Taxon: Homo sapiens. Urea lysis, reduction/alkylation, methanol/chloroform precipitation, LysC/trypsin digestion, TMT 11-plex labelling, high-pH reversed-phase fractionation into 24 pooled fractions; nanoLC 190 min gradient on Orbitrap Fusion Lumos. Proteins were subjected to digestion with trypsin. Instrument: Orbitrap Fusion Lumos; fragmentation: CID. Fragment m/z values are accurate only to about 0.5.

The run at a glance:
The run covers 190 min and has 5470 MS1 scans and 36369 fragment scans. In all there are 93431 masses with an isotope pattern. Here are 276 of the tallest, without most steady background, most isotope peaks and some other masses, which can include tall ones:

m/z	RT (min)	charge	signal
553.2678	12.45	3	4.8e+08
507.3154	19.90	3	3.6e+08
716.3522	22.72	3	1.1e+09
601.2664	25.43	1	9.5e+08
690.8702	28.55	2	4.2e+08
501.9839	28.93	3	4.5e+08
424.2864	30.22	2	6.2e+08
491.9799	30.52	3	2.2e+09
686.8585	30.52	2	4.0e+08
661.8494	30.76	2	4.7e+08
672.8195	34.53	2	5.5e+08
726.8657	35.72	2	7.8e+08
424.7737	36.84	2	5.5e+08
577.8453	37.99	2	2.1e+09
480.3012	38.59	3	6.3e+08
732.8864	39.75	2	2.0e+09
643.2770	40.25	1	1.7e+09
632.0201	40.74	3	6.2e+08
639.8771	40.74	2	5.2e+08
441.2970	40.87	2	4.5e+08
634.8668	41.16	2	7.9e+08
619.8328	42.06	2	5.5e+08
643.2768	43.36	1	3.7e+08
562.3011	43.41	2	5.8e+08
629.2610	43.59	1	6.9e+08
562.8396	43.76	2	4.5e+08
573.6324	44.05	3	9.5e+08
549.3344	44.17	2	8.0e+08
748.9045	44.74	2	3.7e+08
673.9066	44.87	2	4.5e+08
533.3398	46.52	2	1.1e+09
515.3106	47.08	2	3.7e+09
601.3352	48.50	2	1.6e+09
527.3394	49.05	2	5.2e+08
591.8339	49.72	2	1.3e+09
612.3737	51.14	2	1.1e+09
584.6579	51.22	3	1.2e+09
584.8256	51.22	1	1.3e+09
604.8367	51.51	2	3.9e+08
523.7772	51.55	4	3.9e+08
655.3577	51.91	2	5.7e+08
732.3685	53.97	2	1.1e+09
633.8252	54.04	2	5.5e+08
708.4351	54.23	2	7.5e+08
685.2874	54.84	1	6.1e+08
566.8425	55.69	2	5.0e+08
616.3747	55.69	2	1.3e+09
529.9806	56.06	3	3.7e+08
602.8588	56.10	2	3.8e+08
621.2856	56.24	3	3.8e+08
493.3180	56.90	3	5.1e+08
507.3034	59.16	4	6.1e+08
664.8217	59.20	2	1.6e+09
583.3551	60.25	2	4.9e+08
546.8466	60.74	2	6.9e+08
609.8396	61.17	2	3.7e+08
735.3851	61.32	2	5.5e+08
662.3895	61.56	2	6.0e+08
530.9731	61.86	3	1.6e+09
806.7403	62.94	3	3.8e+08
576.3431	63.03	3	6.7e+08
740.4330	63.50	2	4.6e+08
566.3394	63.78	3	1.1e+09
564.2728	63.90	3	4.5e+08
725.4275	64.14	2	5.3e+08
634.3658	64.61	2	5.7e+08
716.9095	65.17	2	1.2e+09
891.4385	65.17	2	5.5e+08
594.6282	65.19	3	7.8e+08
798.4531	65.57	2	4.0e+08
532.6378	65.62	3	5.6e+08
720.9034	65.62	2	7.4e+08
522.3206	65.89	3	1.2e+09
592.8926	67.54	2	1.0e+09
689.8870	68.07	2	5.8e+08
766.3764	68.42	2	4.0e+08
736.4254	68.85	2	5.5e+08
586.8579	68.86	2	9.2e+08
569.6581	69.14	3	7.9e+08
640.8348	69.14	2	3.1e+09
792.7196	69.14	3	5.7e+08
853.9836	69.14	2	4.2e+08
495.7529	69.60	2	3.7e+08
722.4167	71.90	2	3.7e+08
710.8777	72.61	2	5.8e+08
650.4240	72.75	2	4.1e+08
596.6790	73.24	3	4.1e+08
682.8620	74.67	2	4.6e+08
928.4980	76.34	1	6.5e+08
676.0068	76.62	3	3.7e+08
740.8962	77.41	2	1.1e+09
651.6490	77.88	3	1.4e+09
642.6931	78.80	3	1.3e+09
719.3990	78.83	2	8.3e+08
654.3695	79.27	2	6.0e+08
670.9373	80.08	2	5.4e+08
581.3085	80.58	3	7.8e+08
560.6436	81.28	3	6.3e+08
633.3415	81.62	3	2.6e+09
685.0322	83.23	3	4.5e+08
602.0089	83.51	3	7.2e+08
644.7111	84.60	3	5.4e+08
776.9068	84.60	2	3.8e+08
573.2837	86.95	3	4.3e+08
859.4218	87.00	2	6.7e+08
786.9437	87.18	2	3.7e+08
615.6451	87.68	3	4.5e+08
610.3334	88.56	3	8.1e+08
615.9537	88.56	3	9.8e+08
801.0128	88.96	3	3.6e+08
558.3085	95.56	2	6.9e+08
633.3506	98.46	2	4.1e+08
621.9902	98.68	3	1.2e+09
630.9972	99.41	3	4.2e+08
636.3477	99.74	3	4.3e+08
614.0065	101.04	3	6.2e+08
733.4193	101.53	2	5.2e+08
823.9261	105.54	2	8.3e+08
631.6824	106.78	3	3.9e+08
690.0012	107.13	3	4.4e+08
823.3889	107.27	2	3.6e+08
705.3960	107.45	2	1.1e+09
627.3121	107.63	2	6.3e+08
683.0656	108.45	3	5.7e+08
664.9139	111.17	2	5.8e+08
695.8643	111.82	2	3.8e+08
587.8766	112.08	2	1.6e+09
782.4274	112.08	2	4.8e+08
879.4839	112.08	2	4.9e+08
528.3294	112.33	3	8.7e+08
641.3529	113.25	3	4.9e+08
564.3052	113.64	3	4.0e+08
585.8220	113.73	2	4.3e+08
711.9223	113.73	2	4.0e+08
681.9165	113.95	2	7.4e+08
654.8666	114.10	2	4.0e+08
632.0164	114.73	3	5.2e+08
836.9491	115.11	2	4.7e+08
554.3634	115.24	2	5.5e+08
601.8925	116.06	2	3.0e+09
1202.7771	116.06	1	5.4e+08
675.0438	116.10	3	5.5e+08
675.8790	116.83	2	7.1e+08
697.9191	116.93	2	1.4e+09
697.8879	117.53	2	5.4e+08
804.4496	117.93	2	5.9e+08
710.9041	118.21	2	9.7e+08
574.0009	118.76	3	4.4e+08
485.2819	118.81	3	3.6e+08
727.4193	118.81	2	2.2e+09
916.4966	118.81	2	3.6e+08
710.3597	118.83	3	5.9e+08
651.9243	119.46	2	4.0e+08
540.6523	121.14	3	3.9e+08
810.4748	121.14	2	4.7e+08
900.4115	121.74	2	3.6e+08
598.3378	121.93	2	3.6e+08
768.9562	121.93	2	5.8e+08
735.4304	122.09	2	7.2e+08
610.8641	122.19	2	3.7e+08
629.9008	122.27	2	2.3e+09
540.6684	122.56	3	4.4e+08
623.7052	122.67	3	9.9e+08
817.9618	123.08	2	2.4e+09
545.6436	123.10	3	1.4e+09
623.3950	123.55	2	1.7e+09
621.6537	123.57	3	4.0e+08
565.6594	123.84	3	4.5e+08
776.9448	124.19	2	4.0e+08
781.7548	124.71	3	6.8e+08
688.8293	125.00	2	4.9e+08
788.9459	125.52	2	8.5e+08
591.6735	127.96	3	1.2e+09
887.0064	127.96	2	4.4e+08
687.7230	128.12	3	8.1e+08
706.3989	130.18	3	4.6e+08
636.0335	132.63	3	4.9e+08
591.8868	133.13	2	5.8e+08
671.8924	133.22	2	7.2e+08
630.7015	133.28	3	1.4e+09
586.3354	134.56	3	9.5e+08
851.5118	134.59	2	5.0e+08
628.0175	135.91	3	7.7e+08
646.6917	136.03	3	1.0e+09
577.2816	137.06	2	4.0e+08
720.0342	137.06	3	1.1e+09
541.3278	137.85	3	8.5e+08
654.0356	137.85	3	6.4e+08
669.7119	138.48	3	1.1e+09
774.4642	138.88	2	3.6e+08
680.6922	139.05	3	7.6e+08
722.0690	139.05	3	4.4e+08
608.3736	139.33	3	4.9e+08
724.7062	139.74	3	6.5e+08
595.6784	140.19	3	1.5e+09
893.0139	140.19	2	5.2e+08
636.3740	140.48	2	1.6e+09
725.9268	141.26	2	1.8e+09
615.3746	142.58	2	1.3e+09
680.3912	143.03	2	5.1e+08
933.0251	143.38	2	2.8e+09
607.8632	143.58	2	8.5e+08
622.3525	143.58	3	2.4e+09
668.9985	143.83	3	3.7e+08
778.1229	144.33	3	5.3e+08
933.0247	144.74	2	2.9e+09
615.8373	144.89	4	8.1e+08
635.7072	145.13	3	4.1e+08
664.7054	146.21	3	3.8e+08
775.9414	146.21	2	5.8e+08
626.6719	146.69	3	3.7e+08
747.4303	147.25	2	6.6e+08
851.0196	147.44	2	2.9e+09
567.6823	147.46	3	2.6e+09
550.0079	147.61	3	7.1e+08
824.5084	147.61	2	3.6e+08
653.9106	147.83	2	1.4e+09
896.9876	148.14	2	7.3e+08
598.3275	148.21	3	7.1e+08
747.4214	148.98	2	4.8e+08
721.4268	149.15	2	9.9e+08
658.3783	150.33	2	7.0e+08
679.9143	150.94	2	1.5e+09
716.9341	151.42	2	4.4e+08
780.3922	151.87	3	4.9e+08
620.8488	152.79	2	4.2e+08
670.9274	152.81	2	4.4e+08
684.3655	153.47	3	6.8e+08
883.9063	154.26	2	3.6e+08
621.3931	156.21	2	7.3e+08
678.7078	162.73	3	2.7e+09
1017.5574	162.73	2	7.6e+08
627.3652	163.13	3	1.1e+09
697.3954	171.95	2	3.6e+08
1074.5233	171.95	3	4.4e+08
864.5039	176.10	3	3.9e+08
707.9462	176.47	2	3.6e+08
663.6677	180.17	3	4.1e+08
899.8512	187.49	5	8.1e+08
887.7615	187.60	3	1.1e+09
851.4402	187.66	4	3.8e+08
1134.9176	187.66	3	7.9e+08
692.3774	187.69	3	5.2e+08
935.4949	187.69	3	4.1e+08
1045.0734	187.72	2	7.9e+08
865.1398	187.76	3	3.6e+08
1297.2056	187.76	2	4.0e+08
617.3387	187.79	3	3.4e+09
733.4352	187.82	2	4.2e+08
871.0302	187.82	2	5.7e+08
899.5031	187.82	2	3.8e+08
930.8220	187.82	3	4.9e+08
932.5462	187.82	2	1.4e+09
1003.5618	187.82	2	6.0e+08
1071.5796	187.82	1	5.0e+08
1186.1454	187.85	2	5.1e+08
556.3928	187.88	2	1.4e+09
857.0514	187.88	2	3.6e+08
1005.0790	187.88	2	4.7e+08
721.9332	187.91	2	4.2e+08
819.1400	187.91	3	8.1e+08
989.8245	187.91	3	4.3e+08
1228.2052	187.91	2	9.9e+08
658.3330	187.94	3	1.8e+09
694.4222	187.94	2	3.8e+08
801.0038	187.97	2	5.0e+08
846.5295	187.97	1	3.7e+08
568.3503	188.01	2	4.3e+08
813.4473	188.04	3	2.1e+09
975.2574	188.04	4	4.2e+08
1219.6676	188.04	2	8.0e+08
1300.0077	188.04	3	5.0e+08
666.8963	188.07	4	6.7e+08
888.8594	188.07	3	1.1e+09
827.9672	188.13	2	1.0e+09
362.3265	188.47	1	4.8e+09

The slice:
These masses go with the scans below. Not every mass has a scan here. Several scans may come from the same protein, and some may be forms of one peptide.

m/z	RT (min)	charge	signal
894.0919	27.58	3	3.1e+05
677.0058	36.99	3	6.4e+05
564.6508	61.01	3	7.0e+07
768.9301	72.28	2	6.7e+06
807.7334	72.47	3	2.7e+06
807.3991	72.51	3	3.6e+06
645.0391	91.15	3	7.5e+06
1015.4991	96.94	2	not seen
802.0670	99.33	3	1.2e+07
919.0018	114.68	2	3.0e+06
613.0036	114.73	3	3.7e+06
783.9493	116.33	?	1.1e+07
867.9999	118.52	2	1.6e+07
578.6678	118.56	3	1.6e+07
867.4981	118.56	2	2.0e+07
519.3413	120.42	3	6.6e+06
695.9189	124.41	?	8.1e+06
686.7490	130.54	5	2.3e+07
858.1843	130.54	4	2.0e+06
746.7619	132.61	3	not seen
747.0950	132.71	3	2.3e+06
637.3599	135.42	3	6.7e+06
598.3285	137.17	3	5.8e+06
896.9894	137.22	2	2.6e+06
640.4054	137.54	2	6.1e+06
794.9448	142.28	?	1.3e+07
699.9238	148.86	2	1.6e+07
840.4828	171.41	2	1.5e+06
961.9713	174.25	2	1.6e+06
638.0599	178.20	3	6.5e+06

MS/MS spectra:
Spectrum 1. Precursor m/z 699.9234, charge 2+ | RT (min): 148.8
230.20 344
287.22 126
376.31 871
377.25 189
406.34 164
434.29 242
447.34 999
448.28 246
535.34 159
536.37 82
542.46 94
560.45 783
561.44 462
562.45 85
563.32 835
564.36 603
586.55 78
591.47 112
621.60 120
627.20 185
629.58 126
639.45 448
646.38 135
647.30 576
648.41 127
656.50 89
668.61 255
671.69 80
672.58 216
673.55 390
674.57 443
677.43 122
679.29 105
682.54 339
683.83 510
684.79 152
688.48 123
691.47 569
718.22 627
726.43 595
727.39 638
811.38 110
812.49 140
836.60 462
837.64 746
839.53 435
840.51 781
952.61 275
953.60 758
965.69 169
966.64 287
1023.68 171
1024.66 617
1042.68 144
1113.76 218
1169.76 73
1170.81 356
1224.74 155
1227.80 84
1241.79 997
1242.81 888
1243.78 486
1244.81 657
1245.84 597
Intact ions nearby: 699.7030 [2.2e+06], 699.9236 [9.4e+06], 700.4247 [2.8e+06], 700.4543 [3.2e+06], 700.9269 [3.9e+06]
Peaks accounted for:
m/z 376.31: y1 +K(tmt)
m/z 447.34: y2 +A
m/z 560.45: y3 +L
m/z 673.55: y4 +I
m/z 836.60: y5 +Y
m/z 965.69: y6 +E
m/z 287.22: b1 +(tmt)-G
m/z 434.29: b2 +F
m/z 563.32: b3 +E
m/z 726.43: b4 +Y
m/z 839.53: b5 +I
m/z 952.61: b6 +L
m/z 1023.68: b7 +A
m/z 542.46: y3-H2O
m/z 656.50: y4-NH3
m/z 406.34: a2
m/z 535.34: a3
m/z 377.25: y1 iso1
m/z 448.28: y2 iso1
Hits: {"(tmt)-GFEYILAK(tmt)": "almost certain, 99%"}

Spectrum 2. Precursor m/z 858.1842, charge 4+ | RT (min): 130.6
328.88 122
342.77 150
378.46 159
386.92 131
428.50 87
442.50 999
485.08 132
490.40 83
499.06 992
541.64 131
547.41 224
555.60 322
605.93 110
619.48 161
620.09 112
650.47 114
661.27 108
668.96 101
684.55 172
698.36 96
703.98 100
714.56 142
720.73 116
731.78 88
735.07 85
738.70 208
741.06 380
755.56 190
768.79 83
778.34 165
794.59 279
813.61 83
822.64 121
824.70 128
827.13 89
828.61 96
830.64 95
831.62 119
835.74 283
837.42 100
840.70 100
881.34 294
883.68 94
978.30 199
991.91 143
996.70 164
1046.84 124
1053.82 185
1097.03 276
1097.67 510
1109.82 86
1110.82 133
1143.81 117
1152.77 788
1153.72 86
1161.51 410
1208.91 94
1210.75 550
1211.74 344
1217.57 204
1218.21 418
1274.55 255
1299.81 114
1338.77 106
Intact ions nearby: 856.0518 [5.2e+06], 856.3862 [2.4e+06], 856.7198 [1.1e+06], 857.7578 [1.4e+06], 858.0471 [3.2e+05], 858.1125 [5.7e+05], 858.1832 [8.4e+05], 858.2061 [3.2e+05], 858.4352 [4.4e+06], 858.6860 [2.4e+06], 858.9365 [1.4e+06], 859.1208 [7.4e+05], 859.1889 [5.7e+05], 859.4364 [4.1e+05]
Peaks accounted for:
m/z 1210.75: y11
m/z 605.93: y11^2
m/z 1338.77: y12 +Q
m/z 738.70: y13^2 +H
m/z 824.70: y15^2 +GD
m/z 881.34: y16^2 +I
m/z 1053.82: y19^2 +DDD
m/z 1097.03: y20^2 +S
m/z 1161.51: y21^2 +Q
m/z 1217.57: y22^2 +I
m/z 1274.55: y23^2 +L
m/z 490.40: b2 +(tmt)-LF
m/z 547.41: b3 +G
m/z 684.55: b4 +H
m/z 342.77: b4^2
m/z 755.56: b5 +A
m/z 378.46: b5^2
m/z 442.50: b6^2 +Q
m/z 996.70: b7 +L
m/z 499.06: b7^2
m/z 1109.82: b8 +I
m/z 555.60: b8^2
m/z 619.48: b9^2 +Q
m/z 720.73: b11^2 +SD
m/z 835.74: b13^2 +DD
m/z 978.30: b16^2 +IGD
m/z 1046.84: b17^2 +H
m/z 1110.82: b18^2 +Q
m/z 741.06: b18^3
m/z 1211.74: y11 iso1
Hits: {"(tmt)-LFGHAQLIQSDDDIGDHQPFANAHDVLAR": "almost certain, 99%"}

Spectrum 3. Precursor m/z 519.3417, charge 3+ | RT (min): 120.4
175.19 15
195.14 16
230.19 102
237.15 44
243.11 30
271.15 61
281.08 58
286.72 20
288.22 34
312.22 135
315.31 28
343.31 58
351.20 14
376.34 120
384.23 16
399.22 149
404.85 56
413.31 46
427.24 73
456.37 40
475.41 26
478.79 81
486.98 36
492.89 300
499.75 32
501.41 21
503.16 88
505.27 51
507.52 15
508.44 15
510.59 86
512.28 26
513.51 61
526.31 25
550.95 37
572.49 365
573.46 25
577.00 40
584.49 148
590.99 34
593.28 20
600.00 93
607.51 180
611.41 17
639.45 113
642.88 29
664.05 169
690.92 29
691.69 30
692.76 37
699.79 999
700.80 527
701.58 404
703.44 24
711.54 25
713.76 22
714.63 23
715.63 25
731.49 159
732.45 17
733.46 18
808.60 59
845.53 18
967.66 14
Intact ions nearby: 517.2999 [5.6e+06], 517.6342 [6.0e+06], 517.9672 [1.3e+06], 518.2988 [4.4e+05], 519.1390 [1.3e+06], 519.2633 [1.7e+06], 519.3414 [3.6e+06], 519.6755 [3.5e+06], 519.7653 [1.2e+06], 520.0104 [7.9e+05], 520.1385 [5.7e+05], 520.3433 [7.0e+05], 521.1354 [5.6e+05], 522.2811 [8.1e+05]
Peaks accounted for:
m/z 376.34: y1 +K(tmt)
m/z 475.41: y2 +V
m/z 572.49: y3 +P
m/z 413.31: y5^2 +PR
m/z 486.98: y6^2 +F
m/z 550.95: y7^2 +Q
m/z 607.51: y8^2 +L
m/z 343.31: b1 +(tmt)-I
m/z 456.37: b2 +L
m/z 584.49: b3 +Q
m/z 731.49: b4 +F
m/z 492.89: b6^2 +PR
m/z 590.99: b8^2 +PV
m/z 711.54: y4-NH3
m/z 808.60: y5-NH3
m/z 315.31: a1
m/z 573.46: y3 iso1
m/z 732.45: b4 iso1
Hits: {"(tmt)-ILQFPRPVK(tmt)": "almost certain, 99%"}

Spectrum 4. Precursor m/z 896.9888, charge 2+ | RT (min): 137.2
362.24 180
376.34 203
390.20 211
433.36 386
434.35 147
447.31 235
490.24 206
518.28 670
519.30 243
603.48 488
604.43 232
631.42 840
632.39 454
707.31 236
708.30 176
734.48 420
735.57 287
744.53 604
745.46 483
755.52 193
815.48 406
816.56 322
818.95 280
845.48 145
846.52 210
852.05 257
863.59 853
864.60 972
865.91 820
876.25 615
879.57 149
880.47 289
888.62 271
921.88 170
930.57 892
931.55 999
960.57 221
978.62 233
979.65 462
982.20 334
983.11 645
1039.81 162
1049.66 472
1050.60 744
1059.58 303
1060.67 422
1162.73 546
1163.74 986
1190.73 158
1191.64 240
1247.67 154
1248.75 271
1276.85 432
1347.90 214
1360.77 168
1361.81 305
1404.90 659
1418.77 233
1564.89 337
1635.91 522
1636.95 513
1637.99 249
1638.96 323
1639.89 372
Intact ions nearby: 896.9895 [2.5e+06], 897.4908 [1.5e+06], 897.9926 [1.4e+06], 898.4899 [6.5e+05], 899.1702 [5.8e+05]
Peaks accounted for:
m/z 376.34: y1 +K(tmt)
m/z 433.36: y2 +G
m/z 603.48: y4 +GL
m/z 734.48: y5 +M
m/z 863.59: y6 +E
m/z 978.62: y7 +D
m/z 1049.66: y8 +A
m/z 1162.73: y9 +L
m/z 390.20: b1 +(tmt)-C(cam)
m/z 447.31: b2 +G
m/z 518.28: b3 +A
m/z 631.42: b4 +I
m/z 744.53: b5 +L
m/z 815.48: b6 +A
m/z 930.57: b7 +D
m/z 1059.58: b8 +E
m/z 1190.73: b9 +M
m/z 1247.67: b10 +G
m/z 1360.77: b11 +L
m/z 845.48: y6-H2O
m/z 846.52: y6-NH3
m/z 960.57: y7-H2O
m/z 362.24: a1
m/z 490.24: a3
m/z 434.35: y2 iso1
m/z 519.30: b3 iso1
m/z 604.43: y4 iso1
m/z 632.39: b4 iso1
Hits: {"(tmt)-C(cam)GAILADEMGLGK(tmt)": "almost certain, 99%"}

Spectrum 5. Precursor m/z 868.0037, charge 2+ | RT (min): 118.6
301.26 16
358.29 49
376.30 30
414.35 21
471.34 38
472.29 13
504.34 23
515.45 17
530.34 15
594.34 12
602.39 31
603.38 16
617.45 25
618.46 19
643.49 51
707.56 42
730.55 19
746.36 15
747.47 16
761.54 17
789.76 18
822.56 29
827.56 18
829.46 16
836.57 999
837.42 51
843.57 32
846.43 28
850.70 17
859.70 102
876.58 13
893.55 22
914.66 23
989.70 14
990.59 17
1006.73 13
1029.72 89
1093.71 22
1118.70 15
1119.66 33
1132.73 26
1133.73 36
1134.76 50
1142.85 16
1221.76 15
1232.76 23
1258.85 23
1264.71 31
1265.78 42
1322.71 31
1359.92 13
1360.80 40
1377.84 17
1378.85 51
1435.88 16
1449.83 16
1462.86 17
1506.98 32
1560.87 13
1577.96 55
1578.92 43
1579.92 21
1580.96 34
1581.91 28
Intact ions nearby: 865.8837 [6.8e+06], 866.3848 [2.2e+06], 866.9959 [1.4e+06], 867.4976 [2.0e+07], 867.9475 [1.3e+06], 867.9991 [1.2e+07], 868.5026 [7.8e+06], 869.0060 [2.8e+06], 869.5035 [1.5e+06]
Peaks accounted for:
m/z 376.30: y1 +K(tmt)
m/z 504.34: y2 +Q
m/z 617.45: y3 +L
m/z 1132.73: y8
m/z 471.34: b2 +(tmt)-QL
m/z 602.39: b3 +M
m/z 472.29: b2 iso1
m/z 603.38: b3 iso1
Hits: {"(tmt)-QLMGTVEELQK(tmt) selected as M+1": "about even, 60%", "(tmt)-QLMGTVEELQ(deam)K(tmt)": "less likely, 10%", "(tmt)-LC(cam)VQESASVRK(tmt)": "less likely, 5%"}

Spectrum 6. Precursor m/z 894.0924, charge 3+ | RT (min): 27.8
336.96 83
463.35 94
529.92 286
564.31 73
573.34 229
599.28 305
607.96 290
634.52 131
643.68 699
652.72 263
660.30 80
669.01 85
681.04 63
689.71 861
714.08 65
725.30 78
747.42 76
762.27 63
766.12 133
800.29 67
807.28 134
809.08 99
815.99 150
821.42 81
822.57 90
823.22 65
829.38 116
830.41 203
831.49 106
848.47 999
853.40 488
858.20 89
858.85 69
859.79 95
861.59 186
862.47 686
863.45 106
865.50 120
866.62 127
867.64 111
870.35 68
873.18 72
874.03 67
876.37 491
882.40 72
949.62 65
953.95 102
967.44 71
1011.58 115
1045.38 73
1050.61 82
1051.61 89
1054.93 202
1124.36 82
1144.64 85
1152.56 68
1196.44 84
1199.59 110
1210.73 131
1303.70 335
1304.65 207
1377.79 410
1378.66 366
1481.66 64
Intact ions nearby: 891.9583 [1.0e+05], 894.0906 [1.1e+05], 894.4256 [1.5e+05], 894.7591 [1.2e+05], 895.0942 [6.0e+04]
Peaks accounted for:
m/z 573.34: y5
m/z 660.30: y6 +S
m/z 747.42: y7 +S
m/z 862.47: y8 +D
m/z 949.62: y9 +S
m/z 1050.61: y10 +T
m/z 1377.79: y13 +PET
m/z 689.71: y13^2
m/z 336.96: b4^2
m/z 830.41: b6 +AS
m/z 529.92: b8^2 +ID
m/z 1303.70: b11 +SSA
m/z 815.99: b14^2 +PET
m/z 866.62: b15^2 +T
m/z 967.44: b17^2 +SD
m/z 1054.93: b19^2 +SS
m/z 1144.64: b21-H2O^2
m/z 831.49: b6 iso1
m/z 863.45: y8 iso1
m/z 1304.65: b11 iso1
m/z 1378.66: y13 iso1
Hits: {"(tmt)-HTGM(ox)ASIDSSAPETTSDSSPTLSR": "highly likely, 90%"}

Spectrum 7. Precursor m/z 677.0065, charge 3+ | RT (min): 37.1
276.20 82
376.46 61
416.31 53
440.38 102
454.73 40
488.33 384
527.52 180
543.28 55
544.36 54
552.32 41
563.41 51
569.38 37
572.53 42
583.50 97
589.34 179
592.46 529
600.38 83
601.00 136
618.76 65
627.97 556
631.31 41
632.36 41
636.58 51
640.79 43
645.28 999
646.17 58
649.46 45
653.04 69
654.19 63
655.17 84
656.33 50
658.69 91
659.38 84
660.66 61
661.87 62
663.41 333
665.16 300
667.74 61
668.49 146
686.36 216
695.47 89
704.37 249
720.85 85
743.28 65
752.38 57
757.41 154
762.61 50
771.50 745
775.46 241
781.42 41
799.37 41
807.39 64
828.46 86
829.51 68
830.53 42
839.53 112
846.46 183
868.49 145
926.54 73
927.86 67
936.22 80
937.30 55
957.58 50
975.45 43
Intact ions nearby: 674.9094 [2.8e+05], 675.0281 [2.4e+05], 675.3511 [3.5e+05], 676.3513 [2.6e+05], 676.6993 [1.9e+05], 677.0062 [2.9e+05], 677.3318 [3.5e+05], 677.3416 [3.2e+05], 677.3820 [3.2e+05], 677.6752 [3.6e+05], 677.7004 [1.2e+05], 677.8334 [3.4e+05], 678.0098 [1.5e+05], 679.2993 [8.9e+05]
Peaks accounted for:
m/z 276.20: y2 +TR
m/z 488.33: y4 +PD
m/z 589.34: y5 +T
m/z 704.37: y6 +D
m/z 775.46: y7 +A
m/z 846.46: y8 +A
m/z 975.45: y9 +E
m/z 552.32: y10^2 +Q
m/z 440.38: b2 +(tmt)-PL
m/z 527.52: b3 +S
m/z 695.47: b5 +PA
m/z 839.53: b7 +GS
m/z 926.54: b8 +S
m/z 592.46: b10^2 +QE
m/z 627.97: b11^2 +A
m/z 663.41: b12^2 +A
m/z 720.85: b13^2 +D
m/z 771.50: b14^2 +T
m/z 686.36: y6-H2O
m/z 757.41: y7-H2O
m/z 828.46: y8-H2O
m/z 583.50: b10-H2O^2
m/z 868.49: b16-H2O^2
Hits: {"(tmt)-PLSPAGSSQEAADTPDTR": "almost certain, 99%"}

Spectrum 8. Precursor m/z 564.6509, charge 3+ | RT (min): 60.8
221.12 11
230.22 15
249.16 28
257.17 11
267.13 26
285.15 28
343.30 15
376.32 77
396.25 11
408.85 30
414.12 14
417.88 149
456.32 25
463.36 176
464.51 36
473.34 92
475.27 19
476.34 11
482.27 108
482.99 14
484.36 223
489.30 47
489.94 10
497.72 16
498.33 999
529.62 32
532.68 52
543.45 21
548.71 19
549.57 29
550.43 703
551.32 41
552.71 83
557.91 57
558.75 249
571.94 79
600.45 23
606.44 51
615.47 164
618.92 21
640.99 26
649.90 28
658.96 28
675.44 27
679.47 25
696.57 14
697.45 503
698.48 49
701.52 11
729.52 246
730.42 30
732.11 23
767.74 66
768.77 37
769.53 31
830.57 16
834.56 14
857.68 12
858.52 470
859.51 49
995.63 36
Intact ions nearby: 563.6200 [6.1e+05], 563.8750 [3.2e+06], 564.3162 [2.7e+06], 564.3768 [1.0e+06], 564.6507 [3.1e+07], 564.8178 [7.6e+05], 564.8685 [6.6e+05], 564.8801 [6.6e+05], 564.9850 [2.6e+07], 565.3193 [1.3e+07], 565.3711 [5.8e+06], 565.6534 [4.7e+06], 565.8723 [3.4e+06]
Peaks accounted for:
m/z 376.32: y1 +K(tmt)
m/z 463.36: y2 +S
m/z 550.43: y3 +S
m/z 697.45: y4 +F
m/z 834.56: y5 +H
m/z 417.88: y5^2
m/z 482.27: y6^2 +E
m/z 618.92: y9^2 +SGE
m/z 675.44: y10^2 +I
m/z 343.30: b1 +(tmt)-L
m/z 456.32: b2 +I
m/z 543.45: b3 +S
m/z 600.45: b4 +G
m/z 729.52: b5 +E
m/z 858.52: b6 +E
m/z 995.63: b7 +H
m/z 498.33: b7^2
m/z 571.94: b8^2 +F
m/z 615.47: b9^2 +S
m/z 658.96: b10^2 +S
m/z 679.47: y4-H2O
m/z 473.34: y6-H2O^2
m/z 489.30: b7-H2O^2
m/z 649.90: b10-H2O^2
m/z 558.75: p-H2O^3
m/z 464.51: y2 iso1
m/z 551.32: y3 iso1
m/z 698.48: y4 iso1
m/z 730.42: b5 iso1
m/z 859.51: b6 iso1
Hits: {"(tmt)-LISGEEHFSSK(tmt)": "almost certain, 99%"}

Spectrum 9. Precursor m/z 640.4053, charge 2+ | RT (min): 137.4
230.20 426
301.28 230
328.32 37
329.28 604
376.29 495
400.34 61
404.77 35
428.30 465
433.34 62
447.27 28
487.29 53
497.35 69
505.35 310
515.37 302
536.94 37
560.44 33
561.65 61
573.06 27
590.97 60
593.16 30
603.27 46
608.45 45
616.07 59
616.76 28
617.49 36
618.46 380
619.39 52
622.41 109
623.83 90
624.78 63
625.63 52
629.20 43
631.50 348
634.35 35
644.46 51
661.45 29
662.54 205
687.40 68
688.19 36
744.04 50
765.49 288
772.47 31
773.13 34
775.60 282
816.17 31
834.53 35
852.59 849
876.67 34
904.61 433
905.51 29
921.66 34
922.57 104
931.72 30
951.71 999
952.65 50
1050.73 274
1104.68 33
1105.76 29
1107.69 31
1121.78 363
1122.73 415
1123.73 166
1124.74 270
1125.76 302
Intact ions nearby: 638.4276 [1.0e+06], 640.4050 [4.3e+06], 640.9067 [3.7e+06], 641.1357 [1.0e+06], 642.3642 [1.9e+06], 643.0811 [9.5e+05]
Peaks accounted for:
m/z 376.29: y1 +K(tmt)
m/z 505.35: y2 +E
m/z 618.46: y3 +L
m/z 765.49: y4 +F
m/z 852.59: y5 +S
m/z 951.71: y6 +V
m/z 329.28: b1 +(tmt)-V
m/z 428.30: b2 +V
m/z 515.37: b3 +S
m/z 662.54: b4 +F
m/z 775.60: b5 +L
m/z 904.61: b6 +E
m/z 834.53: y5-H2O
m/z 497.35: b3-H2O
m/z 644.46: b4-H2O
m/z 301.28: a1
m/z 400.34: a2
m/z 631.50: p-H2O^2
m/z 619.39: y3 iso1
m/z 905.51: b6 iso1
m/z 952.65: y6 iso1
Hits: {"(tmt)-VVSFLEK(tmt)": "almost certain, 99%"}

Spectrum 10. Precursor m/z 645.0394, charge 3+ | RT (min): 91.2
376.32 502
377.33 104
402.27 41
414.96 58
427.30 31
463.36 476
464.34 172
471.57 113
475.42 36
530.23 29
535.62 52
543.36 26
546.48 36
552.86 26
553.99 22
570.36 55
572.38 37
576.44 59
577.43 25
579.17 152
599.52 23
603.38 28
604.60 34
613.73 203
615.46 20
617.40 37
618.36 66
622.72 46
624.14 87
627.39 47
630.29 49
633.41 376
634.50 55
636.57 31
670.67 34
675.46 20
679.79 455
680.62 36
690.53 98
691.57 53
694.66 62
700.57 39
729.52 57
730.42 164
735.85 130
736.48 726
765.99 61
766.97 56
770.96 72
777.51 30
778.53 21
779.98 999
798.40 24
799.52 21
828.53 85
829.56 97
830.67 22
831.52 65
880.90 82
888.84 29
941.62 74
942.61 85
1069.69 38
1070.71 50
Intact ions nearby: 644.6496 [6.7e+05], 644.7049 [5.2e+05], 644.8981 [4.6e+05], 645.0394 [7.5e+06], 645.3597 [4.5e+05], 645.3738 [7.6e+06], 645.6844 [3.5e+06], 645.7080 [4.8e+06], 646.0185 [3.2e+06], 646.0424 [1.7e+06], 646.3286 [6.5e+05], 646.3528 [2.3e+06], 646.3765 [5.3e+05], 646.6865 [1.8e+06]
Peaks accounted for:
m/z 376.32: y1 +K(tmt)
m/z 463.36: y2 +S
m/z 576.44: y3 +L
m/z 633.41: y4 +G
m/z 690.53: y5 +G
m/z 777.51: y6 +S
m/z 729.52: b4
m/z 828.53: b5 +V
m/z 941.62: b6 +I
m/z 471.57: b6^2
m/z 1069.69: b7 +Q
m/z 579.17: b8^2 +S
m/z 679.79: b11^2 +SGG
m/z 735.85: b12^2 +L
m/z 615.46: y4-H2O
m/z 377.33: y1 iso1
m/z 464.34: y2 iso1
m/z 577.43: y3 iso1
m/z 634.50: y4 iso1
m/z 691.57: y5 iso1
Hits: {"(tmt)-EQQ(deam)IVIQSSGGLSK(tmt)": "about even, 50%", "(tmt)-EQ(deam)QIVIQSSGGLSK(tmt)": "about even, 45%"}
The doubt is over which residue is modified.

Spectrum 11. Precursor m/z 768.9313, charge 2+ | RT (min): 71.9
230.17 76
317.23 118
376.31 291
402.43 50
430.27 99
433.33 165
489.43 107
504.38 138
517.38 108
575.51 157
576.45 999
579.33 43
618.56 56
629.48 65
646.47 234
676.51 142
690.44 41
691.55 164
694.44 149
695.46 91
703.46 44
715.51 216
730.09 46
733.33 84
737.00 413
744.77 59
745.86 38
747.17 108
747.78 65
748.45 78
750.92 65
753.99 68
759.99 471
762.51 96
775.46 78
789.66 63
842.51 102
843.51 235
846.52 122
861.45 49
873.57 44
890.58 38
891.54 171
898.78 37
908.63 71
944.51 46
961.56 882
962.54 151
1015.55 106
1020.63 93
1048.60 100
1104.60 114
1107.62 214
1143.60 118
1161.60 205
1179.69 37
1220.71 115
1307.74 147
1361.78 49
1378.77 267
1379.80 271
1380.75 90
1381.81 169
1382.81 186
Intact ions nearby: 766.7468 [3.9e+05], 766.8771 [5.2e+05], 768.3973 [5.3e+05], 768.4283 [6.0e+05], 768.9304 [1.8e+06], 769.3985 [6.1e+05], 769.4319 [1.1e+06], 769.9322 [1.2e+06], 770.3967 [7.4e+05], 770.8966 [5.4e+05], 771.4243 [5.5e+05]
Peaks accounted for:
m/z 376.31: y1 +K(tmt)
m/z 489.43: y2 +L
m/z 576.45: y3 +S
m/z 691.55: y4 +D
m/z 762.51: y5 +A
m/z 891.54: y6 +E
m/z 1020.63: y7 +E
m/z 1107.62: y8 +S
m/z 1220.71: y9 +L
m/z 317.23: b1 +(tmt)-S
m/z 430.27: b2 +L
m/z 517.38: b3 +S
m/z 646.47: b4 +E
m/z 775.46: b5 +E
m/z 846.52: b6 +A
m/z 961.56: b7 +D
m/z 1048.60: b8 +S
m/z 1161.60: b9 +L
m/z 873.57: y6-H2O
m/z 629.48: b4-NH3
m/z 944.51: b7-NH3
m/z 1143.60: b9-H2O
m/z 402.43: a2
m/z 618.56: a4
m/z 759.99: p-H2O^2
m/z 962.54: b7 iso1
Hits: {"(tmt)-SLSEEADSLK(tmt)": "almost certain, 99%"}

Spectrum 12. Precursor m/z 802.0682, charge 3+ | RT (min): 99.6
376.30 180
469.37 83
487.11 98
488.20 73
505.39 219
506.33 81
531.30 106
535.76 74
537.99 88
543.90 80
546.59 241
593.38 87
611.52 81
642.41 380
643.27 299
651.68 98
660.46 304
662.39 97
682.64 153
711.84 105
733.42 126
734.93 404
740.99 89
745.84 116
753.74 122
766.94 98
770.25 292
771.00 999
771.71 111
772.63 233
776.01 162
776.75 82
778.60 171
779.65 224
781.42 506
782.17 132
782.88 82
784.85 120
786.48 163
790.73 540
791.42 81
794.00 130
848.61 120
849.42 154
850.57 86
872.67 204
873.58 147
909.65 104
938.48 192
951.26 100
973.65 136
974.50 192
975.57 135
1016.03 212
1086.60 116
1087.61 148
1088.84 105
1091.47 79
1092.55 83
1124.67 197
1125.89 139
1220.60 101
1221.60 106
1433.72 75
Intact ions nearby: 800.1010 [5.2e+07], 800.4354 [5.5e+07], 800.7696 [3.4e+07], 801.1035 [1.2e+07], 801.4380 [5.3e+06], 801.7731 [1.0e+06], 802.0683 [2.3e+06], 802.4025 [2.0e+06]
Peaks accounted for:
m/z 376.30: y1 +K(tmt)
m/z 505.39: y2 +E
m/z 642.41: y3 +H
m/z 973.65: y6 +TTE
m/z 1086.60: y7 +L
m/z 543.90: y7^2
m/z 593.38: y8^2 +V
m/z 531.30: b2 +(tmt)-WD
m/z 662.39: b3 +M
m/z 733.42: b4 +A
m/z 1091.47: b7 +DNE
m/z 766.94: b11^2
m/z 506.33: y2 iso1
Hits: {"(tmt)-WDMADNEQVLTTEHEK(tmt)": "almost certain, 99%"}

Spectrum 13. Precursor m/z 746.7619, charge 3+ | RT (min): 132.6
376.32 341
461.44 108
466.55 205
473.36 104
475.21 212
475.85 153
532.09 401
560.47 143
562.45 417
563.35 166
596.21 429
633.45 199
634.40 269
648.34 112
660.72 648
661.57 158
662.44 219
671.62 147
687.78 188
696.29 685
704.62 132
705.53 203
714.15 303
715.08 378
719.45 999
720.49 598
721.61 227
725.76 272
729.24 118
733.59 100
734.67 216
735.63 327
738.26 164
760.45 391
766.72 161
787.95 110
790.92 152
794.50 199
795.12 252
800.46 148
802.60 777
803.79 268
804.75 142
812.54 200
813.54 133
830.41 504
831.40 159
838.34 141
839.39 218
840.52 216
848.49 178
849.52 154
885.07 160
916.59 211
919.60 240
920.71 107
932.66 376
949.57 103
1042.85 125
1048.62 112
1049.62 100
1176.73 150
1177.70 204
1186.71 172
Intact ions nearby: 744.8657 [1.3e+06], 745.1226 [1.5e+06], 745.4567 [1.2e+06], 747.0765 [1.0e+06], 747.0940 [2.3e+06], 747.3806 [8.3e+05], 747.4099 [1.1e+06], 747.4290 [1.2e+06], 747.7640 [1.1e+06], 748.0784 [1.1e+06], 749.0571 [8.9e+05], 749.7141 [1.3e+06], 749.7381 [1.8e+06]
Peaks accounted for:
m/z 376.32: y1 +K(tmt)
m/z 562.45: y2 +W
m/z 633.45: y3 +A
m/z 720.49: y4 +S
m/z 848.49: y5 +Q
m/z 919.60: y6 +A
m/z 1048.62: y7 +E
m/z 1176.73: y8 +Q
m/z 714.15: y10^2 +HI
m/z 812.54: b6
m/z 949.57: b7 +H
m/z 532.09: b8^2 +I
m/z 596.21: b9^2 +Q
m/z 660.72: b10^2 +E
m/z 696.29: b11^2 +A
m/z 794.50: b13-H2O^2 or b6-H2O
m/z 563.35: y2 iso1
m/z 721.61: y4 iso1
m/z 813.54: b6 iso1
m/z 920.71: y6 iso1
Hits: {"(tmt)-ALPTLSHIQEAQSAWK(tmt)": "almost certain, 99%"}

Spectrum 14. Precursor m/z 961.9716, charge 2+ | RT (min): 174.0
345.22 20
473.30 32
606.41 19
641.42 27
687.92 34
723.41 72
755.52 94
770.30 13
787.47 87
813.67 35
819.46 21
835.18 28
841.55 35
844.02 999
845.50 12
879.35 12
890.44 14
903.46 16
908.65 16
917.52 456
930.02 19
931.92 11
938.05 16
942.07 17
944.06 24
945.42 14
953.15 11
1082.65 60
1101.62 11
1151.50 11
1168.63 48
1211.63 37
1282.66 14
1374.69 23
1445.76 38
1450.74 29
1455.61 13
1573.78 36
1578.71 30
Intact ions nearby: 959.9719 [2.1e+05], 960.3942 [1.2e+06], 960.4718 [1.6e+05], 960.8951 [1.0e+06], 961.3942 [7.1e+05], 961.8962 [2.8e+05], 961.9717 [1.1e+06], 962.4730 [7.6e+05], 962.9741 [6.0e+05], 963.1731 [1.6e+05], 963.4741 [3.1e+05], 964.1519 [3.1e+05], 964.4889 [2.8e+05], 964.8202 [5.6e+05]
Peaks accounted for:
m/z 841.55: y7
m/z 1168.63: y10 +PTE
m/z 1450.74: y13 +PAN
m/z 1578.71: y14 +Q
m/z 345.22: b1 +(tmt)-D
m/z 473.30: b2 +Q
m/z 641.42: b4 +PA
m/z 755.52: b5 +N
m/z 1082.65: b8 +PTE
m/z 1211.63: b9 +E
m/z 1374.69: b10 +Y
m/z 1445.76: b11 +A
m/z 1573.78: b12 +Q
m/z 787.47: b12^2
Hits: {"(tmt)-DQPANPTEEYAQLFA": "almost certain, 99%"}

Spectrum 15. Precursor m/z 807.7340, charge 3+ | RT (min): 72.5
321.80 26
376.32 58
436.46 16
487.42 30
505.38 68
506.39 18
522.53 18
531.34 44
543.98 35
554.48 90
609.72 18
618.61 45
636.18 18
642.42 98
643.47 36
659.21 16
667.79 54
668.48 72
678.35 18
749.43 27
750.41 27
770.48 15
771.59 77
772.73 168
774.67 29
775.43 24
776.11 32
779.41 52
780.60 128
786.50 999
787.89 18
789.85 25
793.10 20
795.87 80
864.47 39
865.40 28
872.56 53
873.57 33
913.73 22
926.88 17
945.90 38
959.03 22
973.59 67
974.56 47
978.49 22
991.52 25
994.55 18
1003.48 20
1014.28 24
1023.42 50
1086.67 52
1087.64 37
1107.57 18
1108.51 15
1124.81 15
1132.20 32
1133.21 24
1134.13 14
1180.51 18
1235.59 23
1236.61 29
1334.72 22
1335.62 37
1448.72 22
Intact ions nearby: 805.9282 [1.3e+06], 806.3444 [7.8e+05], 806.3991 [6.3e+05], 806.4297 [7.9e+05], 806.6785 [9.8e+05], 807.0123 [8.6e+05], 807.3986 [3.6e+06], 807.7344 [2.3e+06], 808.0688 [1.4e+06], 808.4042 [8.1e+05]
Peaks accounted for:
m/z 376.32: y1 +K(tmt)
m/z 505.38: y2 +E
m/z 642.42: y3 +H
m/z 321.80: y3^2
m/z 771.59: y4 +E
m/z 872.56: y5 +T
m/z 973.59: y6 +T
m/z 1086.67: y7 +L
m/z 543.98: y7^2
m/z 531.34: b2 +(tmt)-WD
m/z 678.35: b3 +M(ox)
m/z 749.43: b4 +A
m/z 864.47: b5 +D
m/z 978.49: b6 +N
m/z 1107.57: b7 +E
m/z 554.48: b7^2
m/z 1235.59: b8 +Q
m/z 1334.72: b9 +V
m/z 667.79: b9^2
m/z 506.39: y2 iso1
m/z 643.47: y3 iso1
m/z 865.40: b5 iso1
m/z 873.57: y5 iso1
m/z 974.56: y6 iso1
m/z 1087.64: y7 iso1
m/z 1108.51: b7 iso1
Hits: {"(tmt)-WDM(ox)ADNEQVLTTEHEK(tmt) selected as M+1": "about even, 50%", "(tmt)-WDM(ox)ADNEQ(deam)VLTTEHEK(tmt)": "less likely, 30%", "(tmt)-WDM(ox)ADN(deam)EQVLTTEHEK(tmt)": "less likely, 20%"}
A deamidated peptide is hard to tell from a heavier isotope of the unmodified one.

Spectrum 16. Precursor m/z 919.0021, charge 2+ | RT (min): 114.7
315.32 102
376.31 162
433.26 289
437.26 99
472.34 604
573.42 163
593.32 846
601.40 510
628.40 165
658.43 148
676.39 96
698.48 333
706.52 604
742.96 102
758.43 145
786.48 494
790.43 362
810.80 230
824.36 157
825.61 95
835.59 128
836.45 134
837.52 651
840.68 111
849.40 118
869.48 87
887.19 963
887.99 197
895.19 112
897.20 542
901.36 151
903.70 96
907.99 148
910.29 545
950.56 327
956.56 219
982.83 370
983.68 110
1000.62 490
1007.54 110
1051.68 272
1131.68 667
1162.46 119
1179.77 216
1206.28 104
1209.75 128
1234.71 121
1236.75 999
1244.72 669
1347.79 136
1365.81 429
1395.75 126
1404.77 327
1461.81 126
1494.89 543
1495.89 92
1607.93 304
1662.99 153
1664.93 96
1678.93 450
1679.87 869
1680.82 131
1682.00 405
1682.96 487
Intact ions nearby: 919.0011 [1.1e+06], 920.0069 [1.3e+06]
Peaks accounted for:
m/z 376.31: y1 +K(tmt)
m/z 433.26: y2 +G
m/z 593.32: y3 +C(cam)
m/z 706.52: y4 +I
m/z 837.52: y5 +M
m/z 950.56: y6 +L
m/z 1051.68: y7 +T
m/z 1179.77: y8 +Q
m/z 1236.75: y9 +G
m/z 1365.81: y10 +E
m/z 1494.89: y11 +E
m/z 472.34: b2 +(tmt)-IE
m/z 601.40: b3 +E
m/z 658.43: b4 +G
m/z 786.48: b5 +Q
m/z 1000.62: b7 +TL
m/z 1131.68: b8 +M
m/z 1244.72: b9 +I
m/z 1404.77: b10 +C(cam)
m/z 1461.81: b11 +G
m/z 1347.79: y10-H2O
m/z 869.48: b6-H2O
m/z 315.32: a1
m/z 573.42: a3
m/z 758.43: a5
m/z 910.29: p-H2O^2
m/z 1495.89: y11 iso1
Hits: {"(tmt)-IEEGQTLMIC(cam)GK(tmt)": "almost certain, 99%"}

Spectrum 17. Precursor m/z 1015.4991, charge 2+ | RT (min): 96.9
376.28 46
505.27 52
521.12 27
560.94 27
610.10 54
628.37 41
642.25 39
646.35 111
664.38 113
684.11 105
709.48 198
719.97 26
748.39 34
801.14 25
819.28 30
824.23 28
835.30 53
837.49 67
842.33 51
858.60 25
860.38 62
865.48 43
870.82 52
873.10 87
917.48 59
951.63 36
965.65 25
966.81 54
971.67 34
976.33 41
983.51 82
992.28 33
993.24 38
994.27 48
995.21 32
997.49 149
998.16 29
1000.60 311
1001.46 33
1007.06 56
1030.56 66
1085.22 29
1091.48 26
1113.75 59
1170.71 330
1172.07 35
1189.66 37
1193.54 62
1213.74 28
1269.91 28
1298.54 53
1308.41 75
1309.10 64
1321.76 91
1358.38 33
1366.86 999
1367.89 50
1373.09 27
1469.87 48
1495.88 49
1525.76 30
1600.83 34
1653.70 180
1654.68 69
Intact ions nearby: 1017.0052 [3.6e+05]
Peaks accounted for:
m/z 376.28: y1 +K(tmt)
m/z 505.27: y2 +E
m/z 709.48: y4 +GF
m/z 837.49: y5 +Q
m/z 1000.60: y6 +Y
m/z 1113.75: y7 +I
m/z 1170.71: y8 +G
m/z 1269.91: y9 +V
m/z 1366.86: y10 +P
m/z 684.11: y10^2
m/z 1495.88: y11 +E
m/z 664.38: b7
m/z 860.38: b9 +PV
m/z 917.48: b10 +G
m/z 1030.56: b11 +I
m/z 1193.54: b12 +Y
m/z 1321.76: b13 +Q
m/z 1525.76: b15 +GF
m/z 983.51: y6-NH3
m/z 646.35: b7-H2O
m/z 842.33: b9-H2O
m/z 1001.46: y6 iso1
m/z 1367.89: y10 iso1
Hits: {"SDSASSEPVGIYQGFEK(tmt)": "almost certain, 99%"}

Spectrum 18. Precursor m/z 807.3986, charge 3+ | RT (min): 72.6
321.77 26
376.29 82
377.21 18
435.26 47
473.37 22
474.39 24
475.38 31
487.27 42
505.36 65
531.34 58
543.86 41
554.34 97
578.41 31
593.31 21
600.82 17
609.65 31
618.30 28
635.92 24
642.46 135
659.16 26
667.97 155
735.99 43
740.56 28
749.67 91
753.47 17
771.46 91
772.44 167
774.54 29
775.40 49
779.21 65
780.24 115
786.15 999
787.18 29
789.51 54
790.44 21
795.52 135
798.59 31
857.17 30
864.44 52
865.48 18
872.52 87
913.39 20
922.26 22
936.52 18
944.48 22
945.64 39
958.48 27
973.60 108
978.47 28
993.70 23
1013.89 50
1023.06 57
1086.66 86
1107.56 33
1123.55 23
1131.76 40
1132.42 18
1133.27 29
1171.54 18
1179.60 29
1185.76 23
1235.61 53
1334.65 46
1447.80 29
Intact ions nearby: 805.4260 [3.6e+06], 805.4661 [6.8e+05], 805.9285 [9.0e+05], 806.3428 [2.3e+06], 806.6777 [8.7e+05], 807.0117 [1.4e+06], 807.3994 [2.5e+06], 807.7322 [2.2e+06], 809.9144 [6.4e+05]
Against scan 12, this peptide measures about 15.99 Da heavier. Recurring here: that scan's b2, y1, y2, y3, y6, y7, y7^2 and y8^2. Shifted by that mass: that scan's b7 to 1107.56.
Peaks accounted for:
m/z 376.29: y1 +K(tmt)
m/z 505.36: y2 +E
m/z 642.46: y3 +H
m/z 321.77: y3^2
m/z 771.46: y4 +E
m/z 872.52: y5 +T
m/z 973.60: y6 +T
m/z 1086.66: y7 +L
m/z 543.86: y7^2
m/z 1185.76: y8 +V
m/z 593.31: y8^2
m/z 779.21: y11^2 +NEQ
m/z 945.64: y14^2 +M(ox)AD
m/z 531.34: b2 +(tmt)-WD
m/z 864.44: b5 +M(ox)AD
m/z 978.47: b6 +N
m/z 1107.56: b7 +E
m/z 554.34: b7^2
m/z 1235.61: b8 +Q
m/z 618.30: b8^2
m/z 1334.65: b9 +V
m/z 667.97: b9^2
m/z 1447.80: b10 +L
m/z 958.48: b14^2
m/z 1023.06: b15^2 +E
m/z 377.21: y1 iso1
m/z 865.48: b5 iso1
Hits: {"(tmt)-WDM(ox)ADNEQVLTTEHEK(tmt)": "almost certain, 99%"}

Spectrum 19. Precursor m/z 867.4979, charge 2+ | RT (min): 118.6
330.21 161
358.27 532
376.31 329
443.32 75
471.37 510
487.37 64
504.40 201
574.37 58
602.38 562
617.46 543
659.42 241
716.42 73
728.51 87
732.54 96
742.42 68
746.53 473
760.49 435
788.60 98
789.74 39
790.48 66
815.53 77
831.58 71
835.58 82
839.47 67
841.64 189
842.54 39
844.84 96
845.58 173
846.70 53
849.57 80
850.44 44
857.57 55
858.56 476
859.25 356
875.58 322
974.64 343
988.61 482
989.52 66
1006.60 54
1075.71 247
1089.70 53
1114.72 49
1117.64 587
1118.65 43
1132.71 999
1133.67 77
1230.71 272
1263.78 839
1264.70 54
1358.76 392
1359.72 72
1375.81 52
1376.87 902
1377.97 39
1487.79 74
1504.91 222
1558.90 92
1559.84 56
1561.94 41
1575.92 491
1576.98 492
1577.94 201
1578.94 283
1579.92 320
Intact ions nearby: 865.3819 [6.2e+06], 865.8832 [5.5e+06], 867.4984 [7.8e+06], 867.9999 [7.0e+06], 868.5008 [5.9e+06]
Peaks accounted for:
m/z 376.31: y1 +K(tmt)
m/z 504.40: y2 +Q
m/z 617.46: y3 +L
m/z 746.53: y4 +E
m/z 875.58: y5 +E
m/z 974.64: y6 +V
m/z 1075.71: y7 +T
m/z 1132.71: y8 +G
m/z 1263.78: y9 +M
m/z 1376.87: y10 +L
m/z 358.27: b1 +(tmt)-Q
m/z 471.37: b2 +L
m/z 602.38: b3 +M
m/z 659.42: b4 +G
m/z 760.49: b5 +T
m/z 988.61: b7 +VE
m/z 1117.64: b8 +E
m/z 1230.71: b9 +L
m/z 1358.76: b10 +Q
m/z 487.37: y2-NH3
m/z 728.51: y4-H2O
m/z 857.57: y5-H2O
m/z 1114.72: y8-H2O
m/z 742.42: b5-H2O
m/z 841.64: b6-H2O
m/z 330.21: a1
m/z 443.32: a2
m/z 574.37: a3
m/z 732.54: a5
m/z 831.58: a6
m/z 1089.70: a8
m/z 858.56: p-H2O^2
m/z 989.52: b7 iso1
m/z 1118.65: b8 iso1
m/z 1133.67: y8 iso1
m/z 1264.70: y9 iso1
m/z 1377.97: y10 iso1
Hits: {"(tmt)-QLMGTVEELQK(tmt)": "almost certain, 99%"}

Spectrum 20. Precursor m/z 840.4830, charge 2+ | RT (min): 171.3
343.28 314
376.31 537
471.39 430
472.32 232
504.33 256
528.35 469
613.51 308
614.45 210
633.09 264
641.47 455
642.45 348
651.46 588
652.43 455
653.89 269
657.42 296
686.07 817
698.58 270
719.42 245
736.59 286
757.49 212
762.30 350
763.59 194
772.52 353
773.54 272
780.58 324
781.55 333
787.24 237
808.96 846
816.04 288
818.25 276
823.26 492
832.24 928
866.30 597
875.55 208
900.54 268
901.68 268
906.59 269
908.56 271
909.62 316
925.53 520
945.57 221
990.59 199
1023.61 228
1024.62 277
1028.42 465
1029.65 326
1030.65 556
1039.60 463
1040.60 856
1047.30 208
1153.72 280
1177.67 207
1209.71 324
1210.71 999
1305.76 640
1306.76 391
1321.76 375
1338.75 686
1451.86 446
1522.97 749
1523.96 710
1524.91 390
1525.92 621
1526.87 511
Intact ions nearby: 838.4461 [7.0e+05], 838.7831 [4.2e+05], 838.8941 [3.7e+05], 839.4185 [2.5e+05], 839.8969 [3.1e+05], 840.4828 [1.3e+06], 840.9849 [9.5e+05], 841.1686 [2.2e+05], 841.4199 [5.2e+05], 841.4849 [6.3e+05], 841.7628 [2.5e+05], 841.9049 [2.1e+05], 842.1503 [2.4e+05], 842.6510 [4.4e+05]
Peaks accounted for:
m/z 376.31: y1 +K(tmt)
m/z 504.33: y2 +Q
m/z 651.46: y3 +F
m/z 780.58: y4 +E
m/z 908.56: y5 +Q
m/z 1039.60: y6 +M
m/z 1209.71: y8 +GI
m/z 343.28: b1 +(tmt)-L
m/z 471.39: b2 +Q
m/z 528.35: b3 +G
m/z 641.47: b4 +I
m/z 772.52: b5 +M
m/z 900.54: b6 +Q
m/z 613.51: a4
Hits: {"(tmt)-LQGIMQEFQK(tmt)": "almost certain, 99%"}

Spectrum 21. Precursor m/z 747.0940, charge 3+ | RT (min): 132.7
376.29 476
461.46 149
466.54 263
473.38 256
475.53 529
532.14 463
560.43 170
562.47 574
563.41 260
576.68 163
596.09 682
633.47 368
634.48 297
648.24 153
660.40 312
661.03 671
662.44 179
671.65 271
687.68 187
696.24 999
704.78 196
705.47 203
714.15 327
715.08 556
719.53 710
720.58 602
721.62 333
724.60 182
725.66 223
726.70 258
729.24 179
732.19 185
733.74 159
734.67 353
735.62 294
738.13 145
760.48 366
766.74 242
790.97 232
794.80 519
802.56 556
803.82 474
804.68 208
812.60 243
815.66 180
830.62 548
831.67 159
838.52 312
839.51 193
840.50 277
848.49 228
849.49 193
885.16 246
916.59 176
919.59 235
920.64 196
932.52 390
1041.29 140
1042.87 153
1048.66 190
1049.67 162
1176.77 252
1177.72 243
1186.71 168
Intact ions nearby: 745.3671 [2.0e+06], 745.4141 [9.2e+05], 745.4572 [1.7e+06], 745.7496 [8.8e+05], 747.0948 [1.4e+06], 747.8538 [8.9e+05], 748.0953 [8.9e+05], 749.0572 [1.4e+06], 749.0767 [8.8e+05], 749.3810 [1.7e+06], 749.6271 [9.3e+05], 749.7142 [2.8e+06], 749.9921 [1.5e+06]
Peaks accounted for:
m/z 376.29: y1 +K(tmt)
m/z 562.47: y2 +W
m/z 633.47: y3 +A
m/z 848.49: y5 +QS
m/z 919.59: y6 +A
m/z 1048.66: y7 +E
m/z 1176.77: y8 +Q
m/z 714.15: y10^2 +HI
m/z 725.66: b5
m/z 812.60: b6 +S
m/z 475.53: b7^2 +H
m/z 532.14: b8^2 +I
m/z 596.09: b9^2 +Q
m/z 660.40: b10^2 +E
m/z 696.24: b11^2 +A
m/z 803.82: b13^2 +QS
m/z 563.41: y2 iso1
Hits: {"(tmt)-ALPTLSHIQEAQSAWK(tmt) selected as M+1": "about even, 45%", "(tmt)-ALPTLSHIQ(deam)EAQSAWK(tmt)": "about even, 45%", "(tmt)-ALPTLSHIQEAQ(deam)SAWK(tmt)": "less likely, 5%"}
A deamidated peptide is hard to tell from a heavier isotope of the unmodified one.

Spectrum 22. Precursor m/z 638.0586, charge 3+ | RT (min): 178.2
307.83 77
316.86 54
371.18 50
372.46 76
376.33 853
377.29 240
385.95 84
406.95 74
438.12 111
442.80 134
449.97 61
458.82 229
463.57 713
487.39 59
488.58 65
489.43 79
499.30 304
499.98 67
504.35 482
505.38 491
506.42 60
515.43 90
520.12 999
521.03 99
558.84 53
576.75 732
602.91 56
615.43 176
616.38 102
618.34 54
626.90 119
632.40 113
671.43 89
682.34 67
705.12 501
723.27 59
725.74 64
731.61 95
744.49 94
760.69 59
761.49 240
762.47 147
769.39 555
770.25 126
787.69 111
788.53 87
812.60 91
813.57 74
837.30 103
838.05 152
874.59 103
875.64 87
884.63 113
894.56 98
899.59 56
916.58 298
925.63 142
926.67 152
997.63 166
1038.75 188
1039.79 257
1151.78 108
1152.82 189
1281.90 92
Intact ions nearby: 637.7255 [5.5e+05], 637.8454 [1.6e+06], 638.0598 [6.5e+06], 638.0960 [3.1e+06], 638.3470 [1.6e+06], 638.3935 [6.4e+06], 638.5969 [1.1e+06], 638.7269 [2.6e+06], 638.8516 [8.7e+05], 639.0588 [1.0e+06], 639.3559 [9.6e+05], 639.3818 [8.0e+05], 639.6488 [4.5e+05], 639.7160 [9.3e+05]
Peaks accounted for:
m/z 376.33: y1 +K(tmt)
m/z 504.35: y2 +Q
m/z 632.40: y3 +Q
m/z 316.86: y3^2
m/z 761.49: y4 +E
m/z 874.59: y5 +L
m/z 812.60: b5
m/z 925.63: b6 +L
m/z 463.57: b6^2
m/z 1038.75: b7 +L
m/z 520.12: b7^2
m/z 1151.78: b8 +L
m/z 576.75: b8^2
m/z 705.12: b10^2 +EQ
m/z 769.39: b11^2 +Q
m/z 487.39: y2-NH3
m/z 615.43: y3-NH3
m/z 744.49: y4-NH3
m/z 377.29: y1 iso1
m/z 762.47: y4 iso1
Hits: {"(tmt)-NLQLNLLLEQQK(tmt)": "almost certain, 99%"}

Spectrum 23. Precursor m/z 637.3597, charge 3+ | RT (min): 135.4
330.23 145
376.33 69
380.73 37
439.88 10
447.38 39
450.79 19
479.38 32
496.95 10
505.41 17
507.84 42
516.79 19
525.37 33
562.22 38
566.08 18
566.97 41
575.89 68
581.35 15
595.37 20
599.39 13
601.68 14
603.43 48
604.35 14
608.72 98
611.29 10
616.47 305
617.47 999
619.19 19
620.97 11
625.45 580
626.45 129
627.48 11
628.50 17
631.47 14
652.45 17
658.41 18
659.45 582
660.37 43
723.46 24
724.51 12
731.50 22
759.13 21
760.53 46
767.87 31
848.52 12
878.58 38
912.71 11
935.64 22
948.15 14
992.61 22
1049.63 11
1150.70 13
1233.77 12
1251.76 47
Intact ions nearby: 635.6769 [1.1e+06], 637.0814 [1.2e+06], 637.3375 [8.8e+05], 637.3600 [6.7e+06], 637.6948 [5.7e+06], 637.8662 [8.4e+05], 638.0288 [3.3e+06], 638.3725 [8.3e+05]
Peaks accounted for:
m/z 376.33: y1 +K(tmt)
m/z 447.38: y2 +A
m/z 659.45: y4 +PD
m/z 330.23: y4^2
m/z 760.53: y5 +T
m/z 380.73: y5^2
m/z 731.50: b5
m/z 878.58: b6 +F
m/z 935.64: b7 +G
m/z 992.61: b8 +G
m/z 1049.63: b9 +G
m/z 525.37: b9^2
m/z 1150.70: b10 +T
m/z 575.89: b10^2
m/z 1251.76: b11 +T
m/z 767.87: b14^2 +PDA
m/z 479.38: y8-H2O^2
m/z 507.84: y9-H2O^2
m/z 566.97: b10-H2O^2
m/z 617.47: b11-H2O^2
m/z 723.46: b13-H2O^2
m/z 759.13: b14-H2O^2
m/z 660.37: y4 iso1
Hits: {"(tmt)-TISSLFGGGTTPDAK(tmt)": "almost certain, 99%"}

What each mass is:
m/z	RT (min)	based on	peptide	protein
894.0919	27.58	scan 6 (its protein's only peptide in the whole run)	(tmt)-HTGM(ox)ASIDSSAPETTSDSSPTLSR	ZSWIM8 (rests on one peptide)
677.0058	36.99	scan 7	(tmt)-PLSPAGSSQEAADTPDTR	YJU2B
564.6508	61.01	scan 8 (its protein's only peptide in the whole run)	(tmt)-LISGEEHFSSK(tmt)	DCUN1D5 (rests on one peptide)
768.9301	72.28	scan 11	(tmt)-SLSEEADSLK(tmt)	AKAP9
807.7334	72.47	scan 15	(tmt)-WDM(ox)ADNEQVLTTEHEK(tmt) selected as M+1 (uncertain)	YJU2B
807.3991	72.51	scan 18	(tmt)-WDM(ox)ADNEQVLTTEHEK(tmt)	YJU2B
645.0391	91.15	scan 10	(tmt)-EQQ(deam)IVIQSSGGLSK(tmt) (site uncertain)	HSPA9
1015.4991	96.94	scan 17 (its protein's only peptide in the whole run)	SDSASSEPVGIYQGFEK(tmt)	PRKCD (rests on one peptide)
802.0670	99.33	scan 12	(tmt)-WDMADNEQVLTTEHEK(tmt)	YJU2B
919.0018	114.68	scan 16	(tmt)-IEEGQTLMIC(cam)GK(tmt)	RAD54B
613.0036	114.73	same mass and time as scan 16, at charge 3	(tmt)-IEEGQTLMIC(cam)GK(tmt)	RAD54B
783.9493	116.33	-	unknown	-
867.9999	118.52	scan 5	(tmt)-QLMGTVEELQK(tmt) selected as M+1 (uncertain)	AKAP9, if the peptide is right
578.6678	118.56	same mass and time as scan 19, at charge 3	(tmt)-QLMGTVEELQK(tmt)	AKAP9
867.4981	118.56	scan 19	(tmt)-QLMGTVEELQK(tmt)	AKAP9
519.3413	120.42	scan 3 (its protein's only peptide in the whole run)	(tmt)-ILQFPRPVK(tmt)	MAP3K2 (rests on one peptide)
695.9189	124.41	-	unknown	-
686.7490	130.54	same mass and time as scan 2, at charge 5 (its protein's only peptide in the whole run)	(tmt)-LFGHAQLIQSDDDIGDHQPFANAHDVLAR	TMEM9B (rests on one peptide)
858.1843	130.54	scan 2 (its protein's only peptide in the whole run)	(tmt)-LFGHAQLIQSDDDIGDHQPFANAHDVLAR	TMEM9B (rests on one peptide)
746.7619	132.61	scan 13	(tmt)-ALPTLSHIQEAQSAWK(tmt)	YJU2B
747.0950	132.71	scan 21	(tmt)-ALPTLSHIQEAQSAWK(tmt) selected as M+1 (uncertain)	YJU2B
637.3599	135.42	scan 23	(tmt)-TISSLFGGGTTPDAK(tmt)	HYOU1
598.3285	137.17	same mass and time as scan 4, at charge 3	(tmt)-C(cam)GAILADEMGLGK(tmt)	RAD54B
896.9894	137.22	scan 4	(tmt)-C(cam)GAILADEMGLGK(tmt)	RAD54B
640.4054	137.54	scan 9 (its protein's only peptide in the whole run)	(tmt)-VVSFLEK(tmt)	FIRRM (rests on one peptide)
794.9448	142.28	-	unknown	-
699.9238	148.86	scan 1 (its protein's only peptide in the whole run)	(tmt)-GFEYILAK(tmt)	PRELID1 (rests on one peptide)
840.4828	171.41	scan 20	(tmt)-LQGIMQEFQK(tmt)	AKAP9
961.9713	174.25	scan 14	(tmt)-DQPANPTEEYAQLFA	MED21
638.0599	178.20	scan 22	(tmt)-NLQLNLLLEQQK(tmt)	AKAP9

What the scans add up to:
- Scans 4 and 16: 2 peptides of DNA repair and recombination protein RAD54B (RAD54B, Q9Y620). These scans cover residues 178-189 and 320-332 of its 910 residues.
- Scans 7, 12, 13, 15, 18 and 21: 3 peptides of Probable splicing factor YJU2B (YJU2B, P13994). These scans cover residues 122-137, 162-177 and 360-377 of its 396 residues.
- Scans 11, 19, 20 and 22: 4 peptides of A-kinase anchor protein 9 (AKAP9, Q99996). These scans cover residues 396-406, 2376-2385, 3256-3267 and 3436-3445 of its 3907 residues. Scan 5 may belong here too.